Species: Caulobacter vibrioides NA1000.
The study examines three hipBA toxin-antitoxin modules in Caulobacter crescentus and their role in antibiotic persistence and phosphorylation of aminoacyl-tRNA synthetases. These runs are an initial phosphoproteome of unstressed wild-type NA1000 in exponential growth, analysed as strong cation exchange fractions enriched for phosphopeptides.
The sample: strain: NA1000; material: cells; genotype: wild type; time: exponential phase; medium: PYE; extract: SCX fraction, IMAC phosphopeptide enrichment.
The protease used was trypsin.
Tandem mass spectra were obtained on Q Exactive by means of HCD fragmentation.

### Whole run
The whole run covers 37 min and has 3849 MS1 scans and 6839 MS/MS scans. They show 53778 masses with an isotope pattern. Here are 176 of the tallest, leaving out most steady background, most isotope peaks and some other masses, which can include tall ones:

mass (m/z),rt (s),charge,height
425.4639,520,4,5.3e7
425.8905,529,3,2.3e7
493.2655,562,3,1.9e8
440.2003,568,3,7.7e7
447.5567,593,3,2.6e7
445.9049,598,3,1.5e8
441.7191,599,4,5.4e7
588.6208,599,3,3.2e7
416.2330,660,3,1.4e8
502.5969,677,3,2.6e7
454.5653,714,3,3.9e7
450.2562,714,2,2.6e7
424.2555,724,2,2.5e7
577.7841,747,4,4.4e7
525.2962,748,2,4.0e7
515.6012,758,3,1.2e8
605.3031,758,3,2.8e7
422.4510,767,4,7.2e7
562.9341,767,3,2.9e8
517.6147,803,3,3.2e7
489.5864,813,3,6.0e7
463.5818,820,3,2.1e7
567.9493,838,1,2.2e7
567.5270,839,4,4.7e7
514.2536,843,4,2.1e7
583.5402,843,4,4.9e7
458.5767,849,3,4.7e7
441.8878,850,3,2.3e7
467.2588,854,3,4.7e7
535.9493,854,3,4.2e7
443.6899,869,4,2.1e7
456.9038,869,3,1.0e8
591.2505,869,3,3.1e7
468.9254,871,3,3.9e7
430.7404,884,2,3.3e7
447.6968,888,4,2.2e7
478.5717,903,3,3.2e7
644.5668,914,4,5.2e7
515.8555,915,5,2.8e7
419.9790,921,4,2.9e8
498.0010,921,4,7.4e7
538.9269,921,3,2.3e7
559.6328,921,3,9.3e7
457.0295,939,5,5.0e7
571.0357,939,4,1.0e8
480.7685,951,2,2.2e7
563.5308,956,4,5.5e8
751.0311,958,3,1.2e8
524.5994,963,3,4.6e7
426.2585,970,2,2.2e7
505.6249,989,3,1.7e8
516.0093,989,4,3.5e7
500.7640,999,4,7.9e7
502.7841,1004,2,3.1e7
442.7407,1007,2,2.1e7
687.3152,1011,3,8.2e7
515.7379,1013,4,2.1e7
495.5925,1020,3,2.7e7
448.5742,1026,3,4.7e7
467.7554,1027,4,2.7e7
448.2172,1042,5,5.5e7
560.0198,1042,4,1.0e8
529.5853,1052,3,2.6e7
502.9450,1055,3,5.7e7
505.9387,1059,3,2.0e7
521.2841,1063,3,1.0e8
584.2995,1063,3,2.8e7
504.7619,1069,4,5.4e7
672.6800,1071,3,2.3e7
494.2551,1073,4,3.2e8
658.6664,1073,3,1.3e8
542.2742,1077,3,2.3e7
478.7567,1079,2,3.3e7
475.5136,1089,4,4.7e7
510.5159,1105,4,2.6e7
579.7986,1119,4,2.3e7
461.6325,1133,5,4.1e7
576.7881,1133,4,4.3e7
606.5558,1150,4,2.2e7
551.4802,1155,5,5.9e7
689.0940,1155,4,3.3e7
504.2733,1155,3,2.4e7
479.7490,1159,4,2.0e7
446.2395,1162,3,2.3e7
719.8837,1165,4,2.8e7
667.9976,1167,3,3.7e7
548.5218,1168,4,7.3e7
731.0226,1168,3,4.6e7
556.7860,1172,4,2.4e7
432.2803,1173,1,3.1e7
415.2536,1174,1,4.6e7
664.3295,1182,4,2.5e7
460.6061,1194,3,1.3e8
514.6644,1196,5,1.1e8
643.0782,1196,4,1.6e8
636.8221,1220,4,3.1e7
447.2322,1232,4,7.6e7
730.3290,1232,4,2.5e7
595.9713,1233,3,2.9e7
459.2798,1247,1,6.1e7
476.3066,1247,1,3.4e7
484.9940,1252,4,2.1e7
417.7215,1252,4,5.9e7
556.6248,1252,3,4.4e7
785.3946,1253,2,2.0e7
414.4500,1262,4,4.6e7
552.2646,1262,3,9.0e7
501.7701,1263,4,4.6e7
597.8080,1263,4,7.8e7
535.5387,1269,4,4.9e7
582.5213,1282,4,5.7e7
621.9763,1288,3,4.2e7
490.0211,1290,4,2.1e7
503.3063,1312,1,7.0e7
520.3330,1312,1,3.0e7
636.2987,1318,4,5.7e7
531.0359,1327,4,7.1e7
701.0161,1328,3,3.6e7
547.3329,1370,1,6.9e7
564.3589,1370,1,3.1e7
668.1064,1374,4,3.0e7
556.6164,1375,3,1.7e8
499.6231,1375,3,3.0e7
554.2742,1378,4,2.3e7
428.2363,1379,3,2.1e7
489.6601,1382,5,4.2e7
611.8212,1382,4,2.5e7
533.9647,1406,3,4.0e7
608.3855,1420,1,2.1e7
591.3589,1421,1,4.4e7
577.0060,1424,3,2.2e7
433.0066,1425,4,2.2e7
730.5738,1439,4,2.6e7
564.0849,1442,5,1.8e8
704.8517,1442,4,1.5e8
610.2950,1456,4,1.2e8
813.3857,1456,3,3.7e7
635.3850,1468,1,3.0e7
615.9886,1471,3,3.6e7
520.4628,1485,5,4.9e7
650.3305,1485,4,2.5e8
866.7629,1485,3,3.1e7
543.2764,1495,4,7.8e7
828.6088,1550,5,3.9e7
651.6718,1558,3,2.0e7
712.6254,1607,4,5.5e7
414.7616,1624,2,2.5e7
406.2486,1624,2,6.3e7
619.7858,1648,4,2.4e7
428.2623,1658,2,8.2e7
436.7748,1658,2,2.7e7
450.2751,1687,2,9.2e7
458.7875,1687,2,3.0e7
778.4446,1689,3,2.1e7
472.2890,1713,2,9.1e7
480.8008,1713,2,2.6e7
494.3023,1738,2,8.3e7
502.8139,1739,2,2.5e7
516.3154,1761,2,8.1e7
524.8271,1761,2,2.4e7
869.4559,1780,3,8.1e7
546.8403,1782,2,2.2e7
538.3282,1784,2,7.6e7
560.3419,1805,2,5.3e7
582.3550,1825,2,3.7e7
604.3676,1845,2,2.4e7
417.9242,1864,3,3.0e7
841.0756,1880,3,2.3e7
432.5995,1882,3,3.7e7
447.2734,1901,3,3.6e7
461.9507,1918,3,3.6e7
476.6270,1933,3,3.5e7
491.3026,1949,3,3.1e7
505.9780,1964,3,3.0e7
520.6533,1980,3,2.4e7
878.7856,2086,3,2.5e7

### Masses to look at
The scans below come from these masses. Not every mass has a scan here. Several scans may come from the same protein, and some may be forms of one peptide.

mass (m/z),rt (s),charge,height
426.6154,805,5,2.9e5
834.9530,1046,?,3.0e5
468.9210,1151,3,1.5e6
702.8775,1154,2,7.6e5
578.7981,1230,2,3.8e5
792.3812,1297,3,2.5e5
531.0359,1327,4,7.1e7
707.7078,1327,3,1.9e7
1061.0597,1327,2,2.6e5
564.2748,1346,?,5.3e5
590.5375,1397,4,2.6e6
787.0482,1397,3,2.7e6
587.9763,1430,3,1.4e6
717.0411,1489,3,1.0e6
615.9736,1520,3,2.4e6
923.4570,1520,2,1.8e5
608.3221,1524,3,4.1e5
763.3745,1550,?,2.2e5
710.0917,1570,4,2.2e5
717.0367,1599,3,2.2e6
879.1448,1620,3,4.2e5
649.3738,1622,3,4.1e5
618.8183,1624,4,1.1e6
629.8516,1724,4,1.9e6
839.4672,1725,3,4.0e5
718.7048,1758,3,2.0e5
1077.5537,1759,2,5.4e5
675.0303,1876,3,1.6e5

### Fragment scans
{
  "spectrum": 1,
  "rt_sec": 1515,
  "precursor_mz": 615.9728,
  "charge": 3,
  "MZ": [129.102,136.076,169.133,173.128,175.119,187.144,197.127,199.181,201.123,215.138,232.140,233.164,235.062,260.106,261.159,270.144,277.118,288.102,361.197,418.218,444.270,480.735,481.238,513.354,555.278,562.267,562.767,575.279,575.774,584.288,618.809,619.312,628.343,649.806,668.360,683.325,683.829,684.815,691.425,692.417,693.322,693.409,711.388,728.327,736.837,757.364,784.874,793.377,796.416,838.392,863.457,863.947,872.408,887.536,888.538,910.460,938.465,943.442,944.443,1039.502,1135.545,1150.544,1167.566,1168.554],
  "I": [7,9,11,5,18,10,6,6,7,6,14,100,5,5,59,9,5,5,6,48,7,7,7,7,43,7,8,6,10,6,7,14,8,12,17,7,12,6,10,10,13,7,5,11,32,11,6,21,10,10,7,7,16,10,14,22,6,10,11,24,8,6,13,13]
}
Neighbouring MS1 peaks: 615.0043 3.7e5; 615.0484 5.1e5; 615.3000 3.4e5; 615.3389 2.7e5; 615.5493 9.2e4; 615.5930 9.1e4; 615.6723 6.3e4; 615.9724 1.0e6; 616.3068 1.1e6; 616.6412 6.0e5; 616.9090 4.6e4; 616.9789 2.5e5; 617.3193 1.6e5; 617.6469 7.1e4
Annotation:
175.119,y1
361.197,y2
418.218,y3
555.278,y4
668.360,y5
796.416,y6
910.460,y7
1039.502,y8
1167.566,y9
584.288,y9^2+
649.806,y10^2+
693.322,y11^2+
736.837,y12^2+
793.377,y13^2+
261.159,b2
1150.544,y9-NH3
575.279,y9-H2O^2+
575.774,y9-NH3^2+
684.815,y11-NH3^2+
728.327,y12-NH3^2+
784.874,y13-NH3^2+
233.164,a2
173.128,internal-IS-CO
201.123,internal-IS
260.106,internal-MQ
ID: FLISSMQENQLHGWR - 99%
From: Vegetatible incompatibility protein HET-E-1 (CCNA_00326, A0A0H3C517)

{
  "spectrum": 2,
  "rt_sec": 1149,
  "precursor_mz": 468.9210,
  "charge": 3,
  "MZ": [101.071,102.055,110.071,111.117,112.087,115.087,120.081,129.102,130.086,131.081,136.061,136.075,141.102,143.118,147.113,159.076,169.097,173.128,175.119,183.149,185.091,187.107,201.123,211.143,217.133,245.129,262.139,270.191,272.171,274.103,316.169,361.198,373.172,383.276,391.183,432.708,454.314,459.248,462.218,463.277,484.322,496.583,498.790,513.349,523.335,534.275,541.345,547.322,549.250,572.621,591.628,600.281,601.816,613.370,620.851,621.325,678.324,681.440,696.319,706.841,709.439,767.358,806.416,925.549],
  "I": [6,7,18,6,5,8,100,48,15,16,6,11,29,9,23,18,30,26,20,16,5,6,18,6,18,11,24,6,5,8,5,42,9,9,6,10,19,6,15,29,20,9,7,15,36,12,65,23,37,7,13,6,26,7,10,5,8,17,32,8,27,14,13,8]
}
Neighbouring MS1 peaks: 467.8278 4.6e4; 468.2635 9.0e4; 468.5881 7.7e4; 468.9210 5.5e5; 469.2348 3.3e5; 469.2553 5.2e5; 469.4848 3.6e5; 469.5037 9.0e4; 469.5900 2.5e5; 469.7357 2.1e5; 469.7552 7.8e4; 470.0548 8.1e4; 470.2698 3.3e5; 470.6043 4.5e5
Annotation:
147.113,y1
262.139,y2
391.183,y3
462.218,y4
549.250,y5
696.319,y6
767.358,y7
432.708,y8^2+
270.191,b2
383.276,b3
454.314,b4
541.345,b5
709.439,b7
129.102,y1-H2O
130.086,y1-NH3
373.172,y3-H2O
523.335,b5-H2O
513.349,a5
681.440,a7
131.081,internal-AS-CO
141.102,internal-PA-CO
159.076,internal-AS
169.097,internal-PA
185.091,internal-SP
102.055,immonium E
112.087,immonium R-NH3
120.081,immonium F
ID: RLIASPAFSAEDK - 99%
From: ATP synthase subunit delta (atpH, B8H5I3)

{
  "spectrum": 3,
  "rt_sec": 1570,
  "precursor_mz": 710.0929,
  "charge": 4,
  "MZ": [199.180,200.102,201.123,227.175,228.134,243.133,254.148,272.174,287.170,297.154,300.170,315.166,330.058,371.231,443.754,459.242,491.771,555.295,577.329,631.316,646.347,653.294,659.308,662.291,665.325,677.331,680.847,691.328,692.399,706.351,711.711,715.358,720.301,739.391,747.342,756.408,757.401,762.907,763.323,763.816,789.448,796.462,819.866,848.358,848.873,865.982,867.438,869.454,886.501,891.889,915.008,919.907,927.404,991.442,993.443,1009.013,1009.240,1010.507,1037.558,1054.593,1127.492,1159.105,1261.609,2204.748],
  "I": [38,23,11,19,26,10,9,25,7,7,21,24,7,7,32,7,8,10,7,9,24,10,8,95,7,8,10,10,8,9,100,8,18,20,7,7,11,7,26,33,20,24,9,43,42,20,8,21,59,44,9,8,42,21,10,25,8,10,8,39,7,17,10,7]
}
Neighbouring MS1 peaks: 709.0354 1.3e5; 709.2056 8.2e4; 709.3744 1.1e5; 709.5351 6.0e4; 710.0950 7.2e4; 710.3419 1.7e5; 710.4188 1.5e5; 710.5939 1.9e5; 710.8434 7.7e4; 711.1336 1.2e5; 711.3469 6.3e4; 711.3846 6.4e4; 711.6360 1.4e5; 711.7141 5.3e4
Annotation: nothing assigned
ID: unknown

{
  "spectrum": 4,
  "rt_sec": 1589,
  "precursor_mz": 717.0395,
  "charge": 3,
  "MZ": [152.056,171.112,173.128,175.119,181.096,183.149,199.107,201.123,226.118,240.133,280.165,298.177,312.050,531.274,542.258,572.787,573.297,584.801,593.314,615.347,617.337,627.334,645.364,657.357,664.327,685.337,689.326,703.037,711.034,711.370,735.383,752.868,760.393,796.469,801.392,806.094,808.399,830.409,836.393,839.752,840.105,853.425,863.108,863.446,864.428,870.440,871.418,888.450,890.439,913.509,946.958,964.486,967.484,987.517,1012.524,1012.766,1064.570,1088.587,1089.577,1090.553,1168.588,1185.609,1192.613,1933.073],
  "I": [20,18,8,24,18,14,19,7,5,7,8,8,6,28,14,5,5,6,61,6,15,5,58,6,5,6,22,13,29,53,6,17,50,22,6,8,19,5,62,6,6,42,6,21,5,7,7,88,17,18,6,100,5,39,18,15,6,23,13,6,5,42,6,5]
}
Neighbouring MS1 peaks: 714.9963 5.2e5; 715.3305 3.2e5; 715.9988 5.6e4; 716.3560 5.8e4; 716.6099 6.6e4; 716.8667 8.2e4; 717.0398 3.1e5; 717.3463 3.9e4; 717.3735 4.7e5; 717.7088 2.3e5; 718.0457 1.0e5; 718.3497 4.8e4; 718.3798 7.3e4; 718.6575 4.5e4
Annotation:
175.119,y1
645.364,y6
760.393,y7
888.450,y8
987.517,y9
1185.609,y11
593.314,y11^2+
657.357,y12^2+
542.258,b4
689.326,b5
836.393,b6
964.486,b7
531.274,b8^2+
752.868,b12^2+
870.440,y8-H2O
871.418,y8-NH3
1168.588,y11-NH3
584.801,y11-NH3^2+
853.425,y15-NH3^2+
572.787,b9-H2O^2+
808.399,a6
711.034,p-H2O^3+
711.370,p-NH3^3+
171.112,internal-PT-CO
173.128,internal-TV-CO
181.096,internal-PT-H2O
199.107,internal-PT
201.123,internal-TV
280.165,internal-PTV-H2O
298.177,internal-PTV
ID: [+27.9949]-LERDFFKPTVQDGNSVLR - 75%
From: 2-oxoglutarate-dependent ethylene/succinate-forming enzyme (CCNA_00200, A0A0H3C4P2), if the peptide is right

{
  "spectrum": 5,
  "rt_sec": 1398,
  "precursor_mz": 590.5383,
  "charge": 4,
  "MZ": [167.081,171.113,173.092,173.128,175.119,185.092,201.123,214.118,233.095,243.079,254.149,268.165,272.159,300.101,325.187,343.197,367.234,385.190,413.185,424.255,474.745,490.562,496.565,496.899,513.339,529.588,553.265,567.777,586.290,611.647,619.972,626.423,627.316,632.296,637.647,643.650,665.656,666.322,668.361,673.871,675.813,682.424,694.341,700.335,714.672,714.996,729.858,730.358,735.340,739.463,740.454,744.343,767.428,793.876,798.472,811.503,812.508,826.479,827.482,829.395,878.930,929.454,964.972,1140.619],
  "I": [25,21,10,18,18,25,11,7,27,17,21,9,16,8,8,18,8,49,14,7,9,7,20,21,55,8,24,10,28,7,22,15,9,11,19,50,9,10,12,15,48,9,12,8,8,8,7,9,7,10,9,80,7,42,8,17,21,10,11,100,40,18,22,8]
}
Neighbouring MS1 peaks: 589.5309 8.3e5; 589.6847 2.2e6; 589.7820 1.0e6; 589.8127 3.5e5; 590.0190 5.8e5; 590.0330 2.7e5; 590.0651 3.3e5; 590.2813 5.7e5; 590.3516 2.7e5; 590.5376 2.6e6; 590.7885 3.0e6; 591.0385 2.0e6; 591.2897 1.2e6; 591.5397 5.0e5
Annotation:
175.119,y1
474.745,y7^2+
567.777,y9^2+
632.296,y10^2+
675.813,y11^2+
744.343,y12^2+
496.565,y12^3+
793.876,y13^2+
529.588,y13^3+
829.395,y14^2+
553.265,y14^3+
878.930,y15^2+
586.290,y15^3+
929.454,y16^2+
619.972,y16^3+
964.972,y17^2+
643.650,y17^3+
735.340,y12-H2O^2+
243.079,b2-H2O
300.101,b3-H2O
413.185,b4-H2O
233.095,a2
173.092,internal-AT
173.128,internal-TV-CO
201.123,internal-TV
254.149,internal-ATV-H2O
272.159,internal-ATV
343.197,internal-GIAT
496.899,y12^3+ 13C
ID: EMGIATVAVHSEADRNSMWVR - 99%
From: Biotin carboxylase (CCNA_01961, A0A0H3CAS3)
Another precursor seems to contribute: VALRELGSQGQIPGLVK (3+, m/z 589.02): b2 171.113, y5 513.339, y6 626.423, b6 682.424, y8 811.503, b8 826.479

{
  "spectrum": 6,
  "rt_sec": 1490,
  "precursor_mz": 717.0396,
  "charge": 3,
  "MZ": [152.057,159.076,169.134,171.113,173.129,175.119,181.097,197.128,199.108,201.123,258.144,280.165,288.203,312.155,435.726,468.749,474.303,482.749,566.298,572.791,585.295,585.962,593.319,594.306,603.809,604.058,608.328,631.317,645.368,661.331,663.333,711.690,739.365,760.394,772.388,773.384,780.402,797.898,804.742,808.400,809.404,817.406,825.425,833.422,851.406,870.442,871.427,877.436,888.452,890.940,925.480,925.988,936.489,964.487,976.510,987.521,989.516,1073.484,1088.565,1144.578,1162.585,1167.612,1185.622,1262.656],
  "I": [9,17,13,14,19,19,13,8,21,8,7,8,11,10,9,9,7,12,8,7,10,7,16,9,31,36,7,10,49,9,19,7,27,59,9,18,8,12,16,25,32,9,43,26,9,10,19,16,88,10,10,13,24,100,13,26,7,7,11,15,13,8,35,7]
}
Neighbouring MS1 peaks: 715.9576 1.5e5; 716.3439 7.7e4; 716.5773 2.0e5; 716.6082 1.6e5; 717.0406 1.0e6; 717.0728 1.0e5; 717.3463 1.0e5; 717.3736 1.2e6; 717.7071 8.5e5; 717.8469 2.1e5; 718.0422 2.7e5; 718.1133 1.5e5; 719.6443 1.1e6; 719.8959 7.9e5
Annotation:
175.119,y1
288.203,y2
474.303,y4
645.368,y6
760.394,y7
888.452,y8
987.521,y9
1088.565,y10
1185.622,y11
593.319,y11^2+
661.331,b5
808.400,b6
964.487,b7
482.749,b7^2+
1162.585,b9
870.442,y8-H2O
871.427,y8-NH3
435.726,y8-H2O^2+
1167.612,y11-H2O
1144.578,b9-H2O
572.791,b9-H2O^2+
780.402,a6
936.489,a7
171.113,internal-PT-CO
173.129,internal-TV-CO
181.097,internal-PT-H2O
199.108,internal-PT
201.123,internal-TV
ID: LERDFFK[+27.9949]PTVQDGNSVLR - 90%
From: 2-oxoglutarate-dependent ethylene/succinate-forming enzyme (CCNA_00200, A0A0H3C4P2)

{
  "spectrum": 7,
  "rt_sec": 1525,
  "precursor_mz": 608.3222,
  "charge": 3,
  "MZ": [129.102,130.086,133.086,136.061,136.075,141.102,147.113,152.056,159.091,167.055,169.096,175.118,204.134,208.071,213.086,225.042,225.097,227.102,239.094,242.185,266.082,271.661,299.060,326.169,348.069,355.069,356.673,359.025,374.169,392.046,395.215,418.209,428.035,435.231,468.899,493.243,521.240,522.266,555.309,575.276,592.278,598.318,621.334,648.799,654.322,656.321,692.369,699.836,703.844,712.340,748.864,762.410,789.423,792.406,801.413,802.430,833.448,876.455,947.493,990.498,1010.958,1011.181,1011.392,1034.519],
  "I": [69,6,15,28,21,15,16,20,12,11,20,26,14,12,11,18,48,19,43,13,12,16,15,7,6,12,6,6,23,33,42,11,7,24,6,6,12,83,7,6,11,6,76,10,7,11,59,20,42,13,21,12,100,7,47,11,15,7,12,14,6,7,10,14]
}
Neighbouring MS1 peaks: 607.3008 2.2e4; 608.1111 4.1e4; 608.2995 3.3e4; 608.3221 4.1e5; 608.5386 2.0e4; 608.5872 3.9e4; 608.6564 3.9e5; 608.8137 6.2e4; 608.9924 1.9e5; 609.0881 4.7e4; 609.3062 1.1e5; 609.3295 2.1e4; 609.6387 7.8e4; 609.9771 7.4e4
Annotation:
175.118,y1
435.231,y3
522.266,y4
621.334,y5
692.369,y6
789.423,y7
395.215,y7^2+
876.455,y8
990.498,y9
242.185,b2
762.410,b6
833.448,b7
947.493,b8
1034.519,b9
418.209,y3-NH3
598.318,b5-NH3
141.102,internal-PA-CO
169.096,internal-PA
227.102,internal-PE
374.169,internal-PEF
521.240,internal-PEFF
592.278,internal-PEFFA
136.075,immonium Y
ID: KLPEFFANSPAVSPYR - 99%
From: DNA polymerase III, delta' subunit (CCNA_01899, A0A0H3C919)

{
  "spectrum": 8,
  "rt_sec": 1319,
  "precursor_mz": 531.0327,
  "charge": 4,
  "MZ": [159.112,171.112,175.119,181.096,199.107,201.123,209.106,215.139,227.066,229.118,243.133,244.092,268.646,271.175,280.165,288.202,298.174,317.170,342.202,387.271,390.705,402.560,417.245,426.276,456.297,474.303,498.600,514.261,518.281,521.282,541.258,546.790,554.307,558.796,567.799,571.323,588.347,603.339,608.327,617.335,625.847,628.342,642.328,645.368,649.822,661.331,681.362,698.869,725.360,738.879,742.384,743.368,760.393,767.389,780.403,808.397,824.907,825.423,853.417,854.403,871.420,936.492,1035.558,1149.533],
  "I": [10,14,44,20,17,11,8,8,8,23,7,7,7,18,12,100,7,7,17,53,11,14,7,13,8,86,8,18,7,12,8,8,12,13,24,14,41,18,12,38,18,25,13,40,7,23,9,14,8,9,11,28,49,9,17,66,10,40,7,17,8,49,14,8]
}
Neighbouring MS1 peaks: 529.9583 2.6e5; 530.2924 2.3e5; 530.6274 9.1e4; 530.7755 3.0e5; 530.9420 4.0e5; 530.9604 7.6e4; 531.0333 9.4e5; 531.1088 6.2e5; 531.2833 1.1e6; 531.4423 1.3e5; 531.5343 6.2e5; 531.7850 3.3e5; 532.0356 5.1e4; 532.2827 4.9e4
Compared with scan 6, the neutral mass is about 28.00 Da lighter. Recurring here: that scan's b5, b6, y1, y2, y4, y6 and y7. Shifted by that mass: scan 6's b7 to 936.492.
Annotation:
175.119,y1
288.202,y2
387.271,y3
474.303,y4
588.347,y5
645.368,y6
760.393,y7
243.133,b2
514.261,b4
661.331,b5
808.397,b6
936.492,b7
567.799,b9^2+
617.335,b10^2+
681.362,b11^2+
738.879,b12^2+
767.389,b13^2+
271.175,y2-NH3
456.297,y4-H2O
571.323,y5-NH3
628.342,y6-NH3
742.384,y7-H2O
743.368,y7-NH3
871.420,y8-NH3
558.796,b9-H2O^2+
608.327,b10-H2O^2+
215.139,a2
780.403,a6
171.112,internal-PT-CO
181.096,internal-PT-H2O
199.107,internal-PT
201.123,internal-TV
244.092,internal-QD
280.165,internal-PTV-H2O
298.174,internal-PTV
541.258,internal-PTVQD
ID: LERDFFKPTVQDGNSVLR - 99%
From: 2-oxoglutarate-dependent ethylene/succinate-forming enzyme (CCNA_00200, A0A0H3C4P2)

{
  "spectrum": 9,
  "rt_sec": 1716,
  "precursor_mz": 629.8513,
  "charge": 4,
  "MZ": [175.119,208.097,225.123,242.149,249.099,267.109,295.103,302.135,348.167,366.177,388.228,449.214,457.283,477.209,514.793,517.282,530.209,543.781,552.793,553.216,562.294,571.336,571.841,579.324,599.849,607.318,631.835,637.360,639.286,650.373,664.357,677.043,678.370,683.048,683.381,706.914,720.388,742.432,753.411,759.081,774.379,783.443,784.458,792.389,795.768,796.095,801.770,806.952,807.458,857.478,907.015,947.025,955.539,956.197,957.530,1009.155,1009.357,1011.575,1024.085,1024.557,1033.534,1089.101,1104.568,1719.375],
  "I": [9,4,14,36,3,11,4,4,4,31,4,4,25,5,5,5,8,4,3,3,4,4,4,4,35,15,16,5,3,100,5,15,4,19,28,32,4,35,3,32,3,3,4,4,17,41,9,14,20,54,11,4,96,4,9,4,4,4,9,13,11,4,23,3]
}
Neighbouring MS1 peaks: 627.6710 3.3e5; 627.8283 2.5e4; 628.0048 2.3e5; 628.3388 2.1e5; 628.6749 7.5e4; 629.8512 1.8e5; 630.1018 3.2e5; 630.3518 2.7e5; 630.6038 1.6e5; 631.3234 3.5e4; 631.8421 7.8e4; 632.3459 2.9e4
Annotation:
175.119,y1
457.283,y7^2+
514.793,y8^2+
571.336,y9^2+
599.849,y10^2+
650.373,y11^2+
706.914,y12^2+
742.432,y13^2+
806.952,y14^2+
857.478,y15^2+
907.015,y16^2+
955.539,y17^2+
637.360,y17^3+
683.048,y18^3+
759.081,y20^3+
801.770,y21^3+
242.149,b2
607.318,b5
1033.534,b9
1104.568,b10
552.793,b10^2+
783.443,y6-NH3
947.025,y17-NH3^2+
225.123,b2-NH3
543.781,b10-H2O^2+
579.324,a5
249.099,internal-EH-H2O
267.109,internal-EH
302.135,internal-TEA
348.167,internal-VEH-H2O
366.177,internal-VEH
571.841,y9^2+ 13C
683.381,y18^3+ 13C
807.458,y14^2+ 13C
ID: LQVEHPVTEAITGIDLVREQIR - 99%
From: Biotin carboxylase (CCNA_01961, A0A0H3CAS3)

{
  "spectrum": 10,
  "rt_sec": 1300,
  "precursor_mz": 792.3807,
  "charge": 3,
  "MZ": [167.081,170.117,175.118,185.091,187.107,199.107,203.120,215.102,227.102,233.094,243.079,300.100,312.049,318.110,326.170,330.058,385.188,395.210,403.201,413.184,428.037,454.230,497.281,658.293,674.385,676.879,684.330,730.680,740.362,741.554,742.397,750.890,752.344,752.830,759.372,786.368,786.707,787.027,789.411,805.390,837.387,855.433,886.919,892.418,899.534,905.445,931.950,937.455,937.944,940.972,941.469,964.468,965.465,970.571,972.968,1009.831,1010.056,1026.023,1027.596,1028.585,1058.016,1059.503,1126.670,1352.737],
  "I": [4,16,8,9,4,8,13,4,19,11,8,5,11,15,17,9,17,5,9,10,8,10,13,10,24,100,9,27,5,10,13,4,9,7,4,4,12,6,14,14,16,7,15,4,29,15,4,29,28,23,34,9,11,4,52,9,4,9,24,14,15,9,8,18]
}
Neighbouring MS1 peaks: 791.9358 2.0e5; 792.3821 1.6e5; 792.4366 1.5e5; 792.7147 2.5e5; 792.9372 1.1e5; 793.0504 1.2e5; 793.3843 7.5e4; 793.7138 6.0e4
Relative to scan 5, this peptide measures about 16.00 Da heavier. Recurring here: scan 5's y1. Moved by the same mass, divided by the ion's charge: that scan's y12^2+ to 752.344, y14^2+ to 837.387, y15^2+ to 886.919, y16^2+ to 937.455, y17^2+ to 972.968.
Annotation:
175.118,y1
964.468,y7
752.344,y12^2+
837.387,y14^2+
886.919,y15^2+
937.455,y16^2+
972.968,y17^2+
1058.016,y19^2+
318.110,b3
805.390,y14-CH4SO^2+
905.445,y16-CH4SO^2+
940.972,y17-CH4SO^2+
1026.023,y19-CH4SO^2+
243.079,b2-H2O
300.100,b3-H2O
413.184,b4-H2O
684.330,b7-H2O
233.094,a2
786.368,p-H2O^3+
786.707,p-NH3^3+
941.469,y17-CH4SO^2+ 13C
ID: EMGIATVAVHSEADRNSM[+15.9949]WVR - 90%
From: Biotin carboxylase (CCNA_01961, A0A0H3CAS3)

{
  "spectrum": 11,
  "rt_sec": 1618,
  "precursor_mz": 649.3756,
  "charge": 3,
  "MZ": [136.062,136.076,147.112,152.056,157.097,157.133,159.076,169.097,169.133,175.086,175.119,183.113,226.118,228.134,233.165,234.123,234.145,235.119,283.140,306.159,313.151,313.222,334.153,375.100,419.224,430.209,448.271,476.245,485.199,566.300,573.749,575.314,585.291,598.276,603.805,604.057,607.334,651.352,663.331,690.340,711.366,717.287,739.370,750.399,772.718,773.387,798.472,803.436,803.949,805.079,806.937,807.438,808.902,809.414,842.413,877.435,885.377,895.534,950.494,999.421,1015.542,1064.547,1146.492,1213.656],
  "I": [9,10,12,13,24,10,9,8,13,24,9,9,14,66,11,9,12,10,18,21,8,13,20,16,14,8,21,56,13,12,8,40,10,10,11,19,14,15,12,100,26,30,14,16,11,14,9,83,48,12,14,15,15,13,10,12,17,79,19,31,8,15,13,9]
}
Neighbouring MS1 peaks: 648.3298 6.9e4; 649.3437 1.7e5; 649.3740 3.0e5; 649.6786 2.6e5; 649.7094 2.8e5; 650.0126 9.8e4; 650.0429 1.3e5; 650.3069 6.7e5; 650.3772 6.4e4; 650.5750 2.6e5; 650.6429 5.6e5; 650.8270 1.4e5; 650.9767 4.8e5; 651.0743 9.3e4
Annotation:
147.112,y1
895.534,y8
448.271,y8^2+
157.097,b2
228.134,b3
313.151,internal-PQS
485.199,internal-PQSGD
ID: GVAIPQSGDLIPPIGRLDK - 90%
From: Dual-specificity RNA pseudouridine synthase RluF (CCNA_00898, A0A0H3C4W2)

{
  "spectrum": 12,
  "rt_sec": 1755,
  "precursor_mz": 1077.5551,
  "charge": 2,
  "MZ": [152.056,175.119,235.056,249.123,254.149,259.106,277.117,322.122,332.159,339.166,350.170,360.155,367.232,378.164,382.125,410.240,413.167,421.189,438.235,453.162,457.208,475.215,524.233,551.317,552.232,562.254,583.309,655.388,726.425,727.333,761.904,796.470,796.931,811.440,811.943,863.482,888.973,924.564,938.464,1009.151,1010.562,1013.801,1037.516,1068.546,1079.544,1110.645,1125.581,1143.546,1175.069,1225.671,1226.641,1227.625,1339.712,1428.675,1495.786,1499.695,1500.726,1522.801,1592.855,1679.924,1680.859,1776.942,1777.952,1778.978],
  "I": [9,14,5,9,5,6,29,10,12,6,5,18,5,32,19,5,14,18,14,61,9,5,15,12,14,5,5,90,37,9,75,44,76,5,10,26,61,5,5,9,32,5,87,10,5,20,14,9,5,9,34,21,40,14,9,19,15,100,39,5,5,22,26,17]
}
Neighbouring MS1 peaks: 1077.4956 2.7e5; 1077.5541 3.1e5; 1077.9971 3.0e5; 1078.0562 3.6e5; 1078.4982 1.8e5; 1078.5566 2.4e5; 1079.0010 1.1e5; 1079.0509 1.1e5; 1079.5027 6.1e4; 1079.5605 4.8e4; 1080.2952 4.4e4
Annotation:
175.119,y1
655.388,y7
726.425,y8
863.482,y9
1010.562,y10
1125.581,y11
1226.641,y12
1339.712,y13
1495.786,y15
1592.855,y16
796.931,y16^2+
1776.942,y18
888.973,y18^2+
277.117,b2
378.164,b3
475.215,b4
562.254,b5
1428.675,b13
1499.695,b14
259.106,b2-H2O
360.155,b3-H2O
457.208,b4-H2O
249.123,a2
350.170,a3
1068.546,p-H2O^2+
254.149,internal-PGV
339.166,internal-PSPG
367.232,internal-PGVI
438.235,internal-PSPGV
551.317,internal-PSPGVI
583.309,internal-PGVITD
1777.952,y18 13C
ID: [+27.9949]-TFTPSPGVITDFHAPGGLGVR - 85%
From: Biotin carboxylase (CCNA_01961, A0A0H3CAS3)

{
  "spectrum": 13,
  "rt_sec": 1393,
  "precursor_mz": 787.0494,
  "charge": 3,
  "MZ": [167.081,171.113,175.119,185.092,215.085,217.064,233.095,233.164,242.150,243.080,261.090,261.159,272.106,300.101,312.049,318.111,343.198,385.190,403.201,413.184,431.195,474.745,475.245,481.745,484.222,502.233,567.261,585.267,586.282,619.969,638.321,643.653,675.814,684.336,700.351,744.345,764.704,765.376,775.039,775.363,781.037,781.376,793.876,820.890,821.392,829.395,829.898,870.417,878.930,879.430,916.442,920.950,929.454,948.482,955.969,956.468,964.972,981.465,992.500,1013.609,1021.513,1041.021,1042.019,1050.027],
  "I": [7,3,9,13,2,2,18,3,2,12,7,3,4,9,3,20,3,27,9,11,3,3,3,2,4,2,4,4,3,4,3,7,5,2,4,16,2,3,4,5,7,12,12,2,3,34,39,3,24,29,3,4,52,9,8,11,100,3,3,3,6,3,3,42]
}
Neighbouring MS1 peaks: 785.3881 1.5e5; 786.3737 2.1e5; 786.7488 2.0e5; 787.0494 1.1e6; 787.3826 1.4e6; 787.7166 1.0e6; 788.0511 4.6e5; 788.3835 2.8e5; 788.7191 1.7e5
Same neutral mass as scan 5, in a different charge state and at about the same time. Shared peaks include scan 5's y7^2+, y11^2+, y12^2+, y13^2+, y14^2+, y15^2+, y16^2+ and y17^2+.
Annotation:
175.119,y1
948.482,y7
474.745,y7^2+
675.814,y11^2+
744.345,y12^2+
793.876,y13^2+
829.395,y14^2+
878.930,y15^2+
929.454,y16^2+
964.972,y17^2+
1021.513,y18^2+
1050.027,y19^2+
700.351,y19^3+
261.090,b2
318.111,b3
431.195,b4
502.233,b5
820.890,y14-NH3^2+
870.417,y15-NH3^2+
955.969,y17-H2O^2+
956.468,y17-NH3^2+
1041.021,y19-H2O^2+
243.080,b2-H2O
300.101,b3-H2O
413.184,b4-H2O
484.222,b5-H2O
585.267,b6-H2O
684.336,b7-H2O
233.095,a2
403.201,a4
781.037,p-H2O^3+
781.376,p-NH3^3+
171.113,internal-GI
242.150,internal-GIA
343.198,internal-GIAT
475.245,y7^2+ 13C
821.392,y14-NH3^2+ 13C
829.898,y14^2+ 13C
879.430,y15^2+ 13C
ID: EMGIATVAVHSEADRNSMWVR - 99%
From: Biotin carboxylase (CCNA_01961, A0A0H3CAS3)

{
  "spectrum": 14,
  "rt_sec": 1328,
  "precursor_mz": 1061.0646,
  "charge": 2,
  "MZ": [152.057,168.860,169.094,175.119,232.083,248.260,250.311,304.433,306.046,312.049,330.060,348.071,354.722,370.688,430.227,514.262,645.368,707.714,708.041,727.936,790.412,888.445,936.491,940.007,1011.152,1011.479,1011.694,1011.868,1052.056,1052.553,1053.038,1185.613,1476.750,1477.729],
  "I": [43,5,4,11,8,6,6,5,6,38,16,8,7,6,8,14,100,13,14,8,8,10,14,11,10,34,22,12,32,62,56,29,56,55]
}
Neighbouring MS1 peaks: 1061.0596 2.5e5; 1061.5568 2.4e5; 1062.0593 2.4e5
The same neutral mass as scan 8, in a different charge state and at about the same time. The peaks in common include that scan's b4, b7, y1 and y6.
Annotation:
175.119,y1
645.368,y6
888.445,y8
1185.613,y11
940.007,y16^2+
514.262,b4
936.491,b7
1476.750,b12
1052.056,p-H2O^2+
1052.553,p-NH3^2+
ID: LERDFFKPTVQDGNSVLR - 90%
From: 2-oxoglutarate-dependent ethylene/succinate-forming enzyme (CCNA_00200, A0A0H3C4P2)

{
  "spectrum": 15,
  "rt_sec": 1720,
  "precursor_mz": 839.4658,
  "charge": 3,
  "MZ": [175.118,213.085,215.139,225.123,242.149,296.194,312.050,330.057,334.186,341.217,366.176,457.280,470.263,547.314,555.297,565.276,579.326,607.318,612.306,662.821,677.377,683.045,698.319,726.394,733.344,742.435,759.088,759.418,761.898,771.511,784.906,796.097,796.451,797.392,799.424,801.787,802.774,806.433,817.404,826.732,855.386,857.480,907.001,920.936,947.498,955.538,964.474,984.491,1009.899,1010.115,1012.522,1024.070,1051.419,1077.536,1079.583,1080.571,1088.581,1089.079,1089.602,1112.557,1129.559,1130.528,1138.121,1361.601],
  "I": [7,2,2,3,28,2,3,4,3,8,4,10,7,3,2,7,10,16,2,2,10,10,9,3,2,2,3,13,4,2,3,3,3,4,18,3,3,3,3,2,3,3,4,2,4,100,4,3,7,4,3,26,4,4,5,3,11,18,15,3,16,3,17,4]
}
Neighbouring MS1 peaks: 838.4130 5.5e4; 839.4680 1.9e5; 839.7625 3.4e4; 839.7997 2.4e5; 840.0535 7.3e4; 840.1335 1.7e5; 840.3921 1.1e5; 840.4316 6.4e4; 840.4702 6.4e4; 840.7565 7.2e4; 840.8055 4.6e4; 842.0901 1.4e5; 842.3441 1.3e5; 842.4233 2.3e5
The same neutral mass as scan 9, in a different charge state and at about the same time. The peaks in common include that scan's b5, y1, y7^2+, y13^2+, y15^2+, y16^2+, y17^2+ and y20^3+.
Annotation:
175.118,y1
457.280,y7^2+
742.435,y13^2+
857.480,y15^2+
907.001,y16^2+
955.538,y17^2+
1024.070,y18^2+
1088.581,y19^2+
1138.121,y20^2+
759.088,y20^3+
242.149,b2
341.217,b3
470.263,b4
607.318,b5
1079.583,y19-H2O^2+
225.123,b2-NH3
579.326,a5
215.139,internal-IT
334.186,internal-HPV
366.176,internal-VEH
1089.079,y19^2+ 13C
ID: LQVEHPVTEAITGIDLVREQIR - 90%
From: Biotin carboxylase (CCNA_01961, A0A0H3CAS3)

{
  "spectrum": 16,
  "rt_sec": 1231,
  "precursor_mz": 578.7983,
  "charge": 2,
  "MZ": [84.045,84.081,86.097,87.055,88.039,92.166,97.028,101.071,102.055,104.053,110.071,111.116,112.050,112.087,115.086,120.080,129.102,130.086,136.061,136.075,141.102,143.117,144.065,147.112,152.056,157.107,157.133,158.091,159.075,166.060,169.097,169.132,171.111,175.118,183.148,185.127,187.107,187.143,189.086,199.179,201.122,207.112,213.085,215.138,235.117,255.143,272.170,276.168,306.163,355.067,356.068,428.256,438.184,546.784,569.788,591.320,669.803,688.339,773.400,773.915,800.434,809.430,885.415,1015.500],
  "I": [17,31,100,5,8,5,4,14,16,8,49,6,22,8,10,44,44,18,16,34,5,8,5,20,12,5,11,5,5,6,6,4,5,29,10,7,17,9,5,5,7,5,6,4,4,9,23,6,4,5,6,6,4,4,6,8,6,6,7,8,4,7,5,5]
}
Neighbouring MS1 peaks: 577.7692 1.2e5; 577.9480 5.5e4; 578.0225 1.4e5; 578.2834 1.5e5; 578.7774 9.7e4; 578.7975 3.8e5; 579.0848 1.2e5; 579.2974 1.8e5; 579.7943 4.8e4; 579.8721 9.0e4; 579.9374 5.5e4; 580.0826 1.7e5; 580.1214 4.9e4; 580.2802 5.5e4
Annotation: nothing assigned
ID: no peptide assigned

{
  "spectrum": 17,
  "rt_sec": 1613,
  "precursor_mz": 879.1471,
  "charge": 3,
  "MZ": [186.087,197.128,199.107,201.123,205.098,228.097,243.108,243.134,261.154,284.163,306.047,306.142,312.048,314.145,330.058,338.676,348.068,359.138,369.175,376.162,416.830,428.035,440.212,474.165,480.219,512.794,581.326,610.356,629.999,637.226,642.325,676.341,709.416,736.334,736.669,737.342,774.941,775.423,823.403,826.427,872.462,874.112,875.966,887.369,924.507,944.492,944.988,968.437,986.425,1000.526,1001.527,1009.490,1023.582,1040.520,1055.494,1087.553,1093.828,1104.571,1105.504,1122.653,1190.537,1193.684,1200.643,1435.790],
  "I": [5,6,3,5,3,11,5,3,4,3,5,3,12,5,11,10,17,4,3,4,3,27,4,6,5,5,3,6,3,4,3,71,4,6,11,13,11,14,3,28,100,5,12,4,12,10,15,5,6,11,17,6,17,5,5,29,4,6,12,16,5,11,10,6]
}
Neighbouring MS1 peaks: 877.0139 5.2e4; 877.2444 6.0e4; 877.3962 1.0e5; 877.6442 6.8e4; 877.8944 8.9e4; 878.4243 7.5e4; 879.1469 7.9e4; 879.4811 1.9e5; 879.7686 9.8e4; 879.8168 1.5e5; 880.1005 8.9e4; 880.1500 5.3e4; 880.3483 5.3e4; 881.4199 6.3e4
Annotation:
480.219,y3
676.341,y5
338.676,y5^2+
872.462,y7
1000.526,y8
1087.553,y9
1200.643,y10
610.356,b6
709.416,b7
924.507,b9
1023.582,b10
1122.653,b11
1193.684,b12
1435.790,b15
774.941,b16^2+
376.162,y2-NH3
186.087,internal-GQ
197.128,internal-PV
201.123,internal-TV
243.108,internal-GGQ
284.163,internal-PVS
314.145,internal-AGGQ
369.175,internal-PGDV
581.326,internal-PGDVIV
ID: KPGDVIVNTVVAGGQLSQPVPVSW[+31.9898]R - 85%
From: Organic solvent resistance transport system Ttg2D protein (CCNA_03807, A0A0H3CD94)

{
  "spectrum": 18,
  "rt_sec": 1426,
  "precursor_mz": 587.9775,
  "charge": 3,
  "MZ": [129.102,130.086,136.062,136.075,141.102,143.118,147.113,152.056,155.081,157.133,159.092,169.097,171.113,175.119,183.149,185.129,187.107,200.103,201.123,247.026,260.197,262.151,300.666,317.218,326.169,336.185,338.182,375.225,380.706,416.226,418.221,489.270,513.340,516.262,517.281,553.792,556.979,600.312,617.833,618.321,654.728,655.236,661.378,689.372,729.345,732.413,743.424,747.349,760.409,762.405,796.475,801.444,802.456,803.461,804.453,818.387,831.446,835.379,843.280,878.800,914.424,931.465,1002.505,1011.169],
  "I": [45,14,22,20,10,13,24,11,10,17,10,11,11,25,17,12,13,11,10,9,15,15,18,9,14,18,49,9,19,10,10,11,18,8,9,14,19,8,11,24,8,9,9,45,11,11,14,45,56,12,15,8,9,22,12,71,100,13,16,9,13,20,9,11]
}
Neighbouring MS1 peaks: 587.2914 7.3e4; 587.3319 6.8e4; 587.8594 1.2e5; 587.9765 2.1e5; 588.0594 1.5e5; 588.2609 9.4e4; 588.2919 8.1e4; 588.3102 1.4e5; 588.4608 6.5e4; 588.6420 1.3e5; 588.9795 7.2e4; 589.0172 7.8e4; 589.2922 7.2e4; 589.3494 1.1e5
Annotation:
147.113,y1
260.197,y2
375.225,y3
489.270,y4
747.349,y6
818.387,y7
931.465,y8
1002.505,y9
418.221,b3
517.281,b4
689.372,b6
760.409,b7
380.706,b7^2+
831.446,b8
416.226,b8^2+
129.102,y1-H2O
130.086,y1-NH3
729.345,y6-H2O
300.666,b5-H2O^2+
336.185,b6-H2O^2+
661.378,a6
732.413,a7
157.133,internal-AL-CO
185.129,internal-AL
201.123,internal-VT
ID: RFNVTAAALAEENDLK - 99%
From: Cell division protein DipM (dipM, A0A0H3C9Q9)

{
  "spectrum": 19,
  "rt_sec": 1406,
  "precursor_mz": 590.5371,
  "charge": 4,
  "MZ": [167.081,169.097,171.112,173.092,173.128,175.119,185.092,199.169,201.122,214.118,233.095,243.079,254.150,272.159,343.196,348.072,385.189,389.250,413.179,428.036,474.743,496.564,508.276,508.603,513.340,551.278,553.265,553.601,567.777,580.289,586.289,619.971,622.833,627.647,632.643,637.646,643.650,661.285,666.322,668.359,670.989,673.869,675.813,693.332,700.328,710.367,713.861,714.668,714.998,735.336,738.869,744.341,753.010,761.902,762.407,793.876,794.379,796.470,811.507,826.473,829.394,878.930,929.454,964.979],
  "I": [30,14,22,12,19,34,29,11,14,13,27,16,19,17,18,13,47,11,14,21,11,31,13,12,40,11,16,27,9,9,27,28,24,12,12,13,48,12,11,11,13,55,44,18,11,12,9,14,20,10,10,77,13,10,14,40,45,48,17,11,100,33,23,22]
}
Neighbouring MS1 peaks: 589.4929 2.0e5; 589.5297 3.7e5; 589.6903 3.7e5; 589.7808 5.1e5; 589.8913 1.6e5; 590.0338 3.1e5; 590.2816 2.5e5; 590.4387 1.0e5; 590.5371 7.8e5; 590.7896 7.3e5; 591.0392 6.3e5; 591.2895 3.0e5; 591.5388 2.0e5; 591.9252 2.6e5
The same precursor as scan 5 and at about the same time. Shared peaks include that scan's y14^2+, y14^3+, y15^2+, y15^3+, y16^2+, y16^3+, y17^2+ and y17^3+.
Annotation:
175.119,y1
474.743,y7^2+
567.777,y9^2+
675.813,y11^2+
744.341,y12^2+
496.564,y12^3+
793.876,y13^2+
829.394,y14^2+
553.265,y14^3+
878.930,y15^2+
586.289,y15^3+
929.454,y16^2+
619.971,y16^3+
964.979,y17^2+
643.650,y17^3+
735.336,y12-H2O^2+
243.079,b2-H2O
233.095,a2
171.112,internal-GI
173.092,internal-AT
173.128,internal-TV-CO
201.122,internal-TV
254.150,internal-ATV-H2O
272.159,internal-ATV
343.196,internal-GIAT
553.601,y14^3+ 13C
794.379,y13^2+ 13C
ID: EMGIATVAVHSEADRNSMWVR - 99%
From: Biotin carboxylase (CCNA_01961, A0A0H3CAS3)

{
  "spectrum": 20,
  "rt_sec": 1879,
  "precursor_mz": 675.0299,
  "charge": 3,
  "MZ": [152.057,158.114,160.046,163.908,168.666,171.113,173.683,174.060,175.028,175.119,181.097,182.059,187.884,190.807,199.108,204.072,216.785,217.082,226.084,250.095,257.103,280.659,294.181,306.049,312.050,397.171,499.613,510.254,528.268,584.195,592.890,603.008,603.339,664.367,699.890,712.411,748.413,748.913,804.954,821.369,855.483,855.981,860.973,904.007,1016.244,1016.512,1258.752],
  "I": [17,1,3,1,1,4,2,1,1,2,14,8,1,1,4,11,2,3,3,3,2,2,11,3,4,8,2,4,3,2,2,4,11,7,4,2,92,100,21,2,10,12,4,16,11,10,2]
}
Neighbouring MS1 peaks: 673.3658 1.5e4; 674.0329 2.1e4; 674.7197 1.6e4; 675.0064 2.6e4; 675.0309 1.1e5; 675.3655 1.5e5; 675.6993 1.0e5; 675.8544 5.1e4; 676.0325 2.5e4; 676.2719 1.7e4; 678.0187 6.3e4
Annotation:
175.119,y1
664.367,y11^2+
699.890,y12^2+
748.413,y13^2+
804.954,y14^2+
855.483,y15^2+
904.007,y16^2+
603.008,y16^3+
217.082,b2
528.268,b5
397.171,b4-H2O
510.254,b5-H2O
748.913,y13^2+ 13C
855.981,y15^2+ 13C
ID: TDPTLPAPLRGFELGPWR - 90%
From: Anti-sigma factor, ChrR-family (chrR, A0A0H3C6C8)

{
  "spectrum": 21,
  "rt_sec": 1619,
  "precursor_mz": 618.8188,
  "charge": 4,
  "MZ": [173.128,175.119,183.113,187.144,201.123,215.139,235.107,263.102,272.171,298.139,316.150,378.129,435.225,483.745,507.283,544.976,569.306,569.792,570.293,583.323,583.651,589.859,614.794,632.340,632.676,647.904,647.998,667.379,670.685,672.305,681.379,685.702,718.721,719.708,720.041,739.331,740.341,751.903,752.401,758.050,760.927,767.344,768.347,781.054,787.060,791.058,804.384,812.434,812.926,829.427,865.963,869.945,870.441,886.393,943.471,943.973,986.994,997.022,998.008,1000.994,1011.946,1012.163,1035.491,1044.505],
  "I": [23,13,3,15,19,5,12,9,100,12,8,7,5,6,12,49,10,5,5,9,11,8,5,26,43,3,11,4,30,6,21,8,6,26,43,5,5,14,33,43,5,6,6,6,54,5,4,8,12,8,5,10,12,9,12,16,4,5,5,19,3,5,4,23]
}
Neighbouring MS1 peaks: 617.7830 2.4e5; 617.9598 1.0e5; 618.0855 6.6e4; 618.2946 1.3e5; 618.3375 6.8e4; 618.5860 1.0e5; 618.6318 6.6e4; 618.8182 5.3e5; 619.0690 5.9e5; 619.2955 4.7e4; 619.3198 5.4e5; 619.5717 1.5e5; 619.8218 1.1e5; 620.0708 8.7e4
Annotation:
175.119,y1
272.171,y2
569.306,y5
589.859,y10^2+
507.283,y13^3+
544.976,y14^3+
583.323,y15^3+
632.340,y16^3+
670.685,y17^3+
719.708,y18^3+
758.050,y19^3+
787.060,y20^3+
201.123,b2
316.150,b3
751.903,y13-NH3^2+
865.963,y15-NH3^2+
183.113,b2-H2O
298.139,b3-H2O
943.471,b16-H2O^2+
943.973,b16-NH3^2+
173.128,a2
235.107,internal-DF-CO
263.102,internal-DF
378.129,internal-DFD
632.676,y16^3+ 13C
720.041,y18^3+ 13C
ID: LSDFDFDLPEDRIALRPAEPR - 99%
From: S-adenosylmethionine:tRNA ribosyltransferase-isomerase (queA, B8GVF3)

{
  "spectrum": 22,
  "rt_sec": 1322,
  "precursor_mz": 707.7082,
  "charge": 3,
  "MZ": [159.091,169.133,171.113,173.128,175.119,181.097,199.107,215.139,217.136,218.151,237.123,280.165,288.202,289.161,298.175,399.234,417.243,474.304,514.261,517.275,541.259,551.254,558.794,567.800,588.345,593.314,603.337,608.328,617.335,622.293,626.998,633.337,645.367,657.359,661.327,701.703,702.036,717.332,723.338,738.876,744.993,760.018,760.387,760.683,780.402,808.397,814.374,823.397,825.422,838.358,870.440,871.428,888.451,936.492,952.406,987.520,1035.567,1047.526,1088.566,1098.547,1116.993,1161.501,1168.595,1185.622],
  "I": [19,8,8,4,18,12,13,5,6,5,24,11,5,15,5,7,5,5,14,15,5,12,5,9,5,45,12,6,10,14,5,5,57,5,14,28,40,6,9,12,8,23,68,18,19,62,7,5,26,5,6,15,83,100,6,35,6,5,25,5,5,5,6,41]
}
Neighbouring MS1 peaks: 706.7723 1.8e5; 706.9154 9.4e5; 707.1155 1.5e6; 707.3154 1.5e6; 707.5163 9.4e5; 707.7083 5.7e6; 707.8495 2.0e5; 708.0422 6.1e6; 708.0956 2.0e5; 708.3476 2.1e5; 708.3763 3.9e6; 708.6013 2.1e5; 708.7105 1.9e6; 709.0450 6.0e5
Same neutral mass as scan 8, in a different charge state and at about the same time. Recurring here: scan 8's b10^2+, b12^2+, y1, y2, y4, y5, y6 and y7.
Annotation:
175.119,y1
288.202,y2
474.304,y4
588.345,y5
645.367,y6
760.387,y7
888.451,y8
987.520,y9
1088.566,y10
1185.622,y11
593.314,y11^2+
657.359,y12^2+
626.998,y16^3+
399.234,b3
514.261,b4
661.327,b5
808.397,b6
936.492,b7
517.275,b8^2+
567.800,b9^2+
617.335,b10^2+
738.876,b12^2+
870.440,y8-H2O
871.428,y8-NH3
1168.595,y11-NH3
558.794,b9-H2O^2+
608.328,b10-H2O^2+
215.139,a2
633.337,a5
780.402,a6
701.703,p-H2O^3+
702.036,p-NH3^3+
171.113,internal-PT-CO
181.097,internal-PT-H2O
199.107,internal-PT
280.165,internal-PTV-H2O
298.175,internal-PTV
541.259,internal-PTVQD
ID: LERDFFKPTVQDGNSVLR - 99%
From: 2-oxoglutarate-dependent ethylene/succinate-forming enzyme (CCNA_00200, A0A0H3C4P2)

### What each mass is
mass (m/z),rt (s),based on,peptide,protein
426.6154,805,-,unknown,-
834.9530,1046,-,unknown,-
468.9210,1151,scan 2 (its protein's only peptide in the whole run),RLIASPAFSAEDK,atpH (rests on one peptide)
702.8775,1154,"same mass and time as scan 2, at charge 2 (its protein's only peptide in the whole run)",RLIASPAFSAEDK,atpH (rests on one peptide)
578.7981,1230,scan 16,unknown,-
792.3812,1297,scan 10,EMGIATVAVHSEADRNSM[+15.9949]WVR,Biotin carboxylase (A0A0H3CAS3)
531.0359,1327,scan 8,LERDFFKPTVQDGNSVLR,2-oxoglutarate-dependent ethylene/succinate-forming enzyme (A0A0H3C4P2)
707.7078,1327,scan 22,LERDFFKPTVQDGNSVLR,2-oxoglutarate-dependent ethylene/succinate-forming enzyme (A0A0H3C4P2)
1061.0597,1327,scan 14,LERDFFKPTVQDGNSVLR,2-oxoglutarate-dependent ethylene/succinate-forming enzyme (A0A0H3C4P2)
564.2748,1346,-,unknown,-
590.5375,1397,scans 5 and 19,EMGIATVAVHSEADRNSMWVR,Biotin carboxylase (A0A0H3CAS3)
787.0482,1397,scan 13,EMGIATVAVHSEADRNSMWVR,Biotin carboxylase (A0A0H3CAS3)
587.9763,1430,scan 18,RFNVTAAALAEENDLK,dipM
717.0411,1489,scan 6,LERDFFK[+27.9949]PTVQDGNSVLR,2-oxoglutarate-dependent ethylene/succinate-forming enzyme (A0A0H3C4P2)
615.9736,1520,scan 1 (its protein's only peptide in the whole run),FLISSMQENQLHGWR,Vegetatible incompatibility protein HET-E-1 (A0A0H3C517) (rests on one peptide)
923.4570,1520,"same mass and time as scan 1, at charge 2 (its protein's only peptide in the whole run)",FLISSMQENQLHGWR,Vegetatible incompatibility protein HET-E-1 (A0A0H3C517) (rests on one peptide)
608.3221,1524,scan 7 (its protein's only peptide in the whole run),KLPEFFANSPAVSPYR,"DNA polymerase III, delta' subunit (A0A0H3C919) (rests on one peptide)"
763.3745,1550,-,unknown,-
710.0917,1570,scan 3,unknown,-
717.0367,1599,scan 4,[+27.9949]-LERDFFKPTVQDGNSVLR (uncertain),"2-oxoglutarate-dependent ethylene/succinate-forming enzyme (A0A0H3C4P2), if the peptide is right"
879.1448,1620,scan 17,KPGDVIVNTVVAGGQLSQPVPVSW[+31.9898]R,Organic solvent resistance transport system Ttg2D protein (A0A0H3CD94)
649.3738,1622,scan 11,GVAIPQSGDLIPPIGRLDK,Dual-specificity RNA pseudouridine synthase RluF (A0A0H3C4W2)
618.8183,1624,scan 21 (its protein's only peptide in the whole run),LSDFDFDLPEDRIALRPAEPR,queA (rests on one peptide)
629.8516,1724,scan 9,LQVEHPVTEAITGIDLVREQIR,Biotin carboxylase (A0A0H3CAS3)
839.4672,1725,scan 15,LQVEHPVTEAITGIDLVREQIR,Biotin carboxylase (A0A0H3CAS3)
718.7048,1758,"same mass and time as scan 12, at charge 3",[+27.9949]-TFTPSPGVITDFHAPGGLGVR,Biotin carboxylase (A0A0H3CAS3)
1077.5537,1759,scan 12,[+27.9949]-TFTPSPGVITDFHAPGGLGVR,Biotin carboxylase (A0A0H3CAS3)
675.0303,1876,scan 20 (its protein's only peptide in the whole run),TDPTLPAPLRGFELGPWR,chrR (rests on one peptide)

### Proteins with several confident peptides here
- Scans 5, 9, 10, 12, 13, 15 and 19: 3 peptides of Biotin carboxylase (CCNA_01961, A0A0H3CAS3). These scans cover residues 23-43, 292-313 and 345-365 of its 448 residues.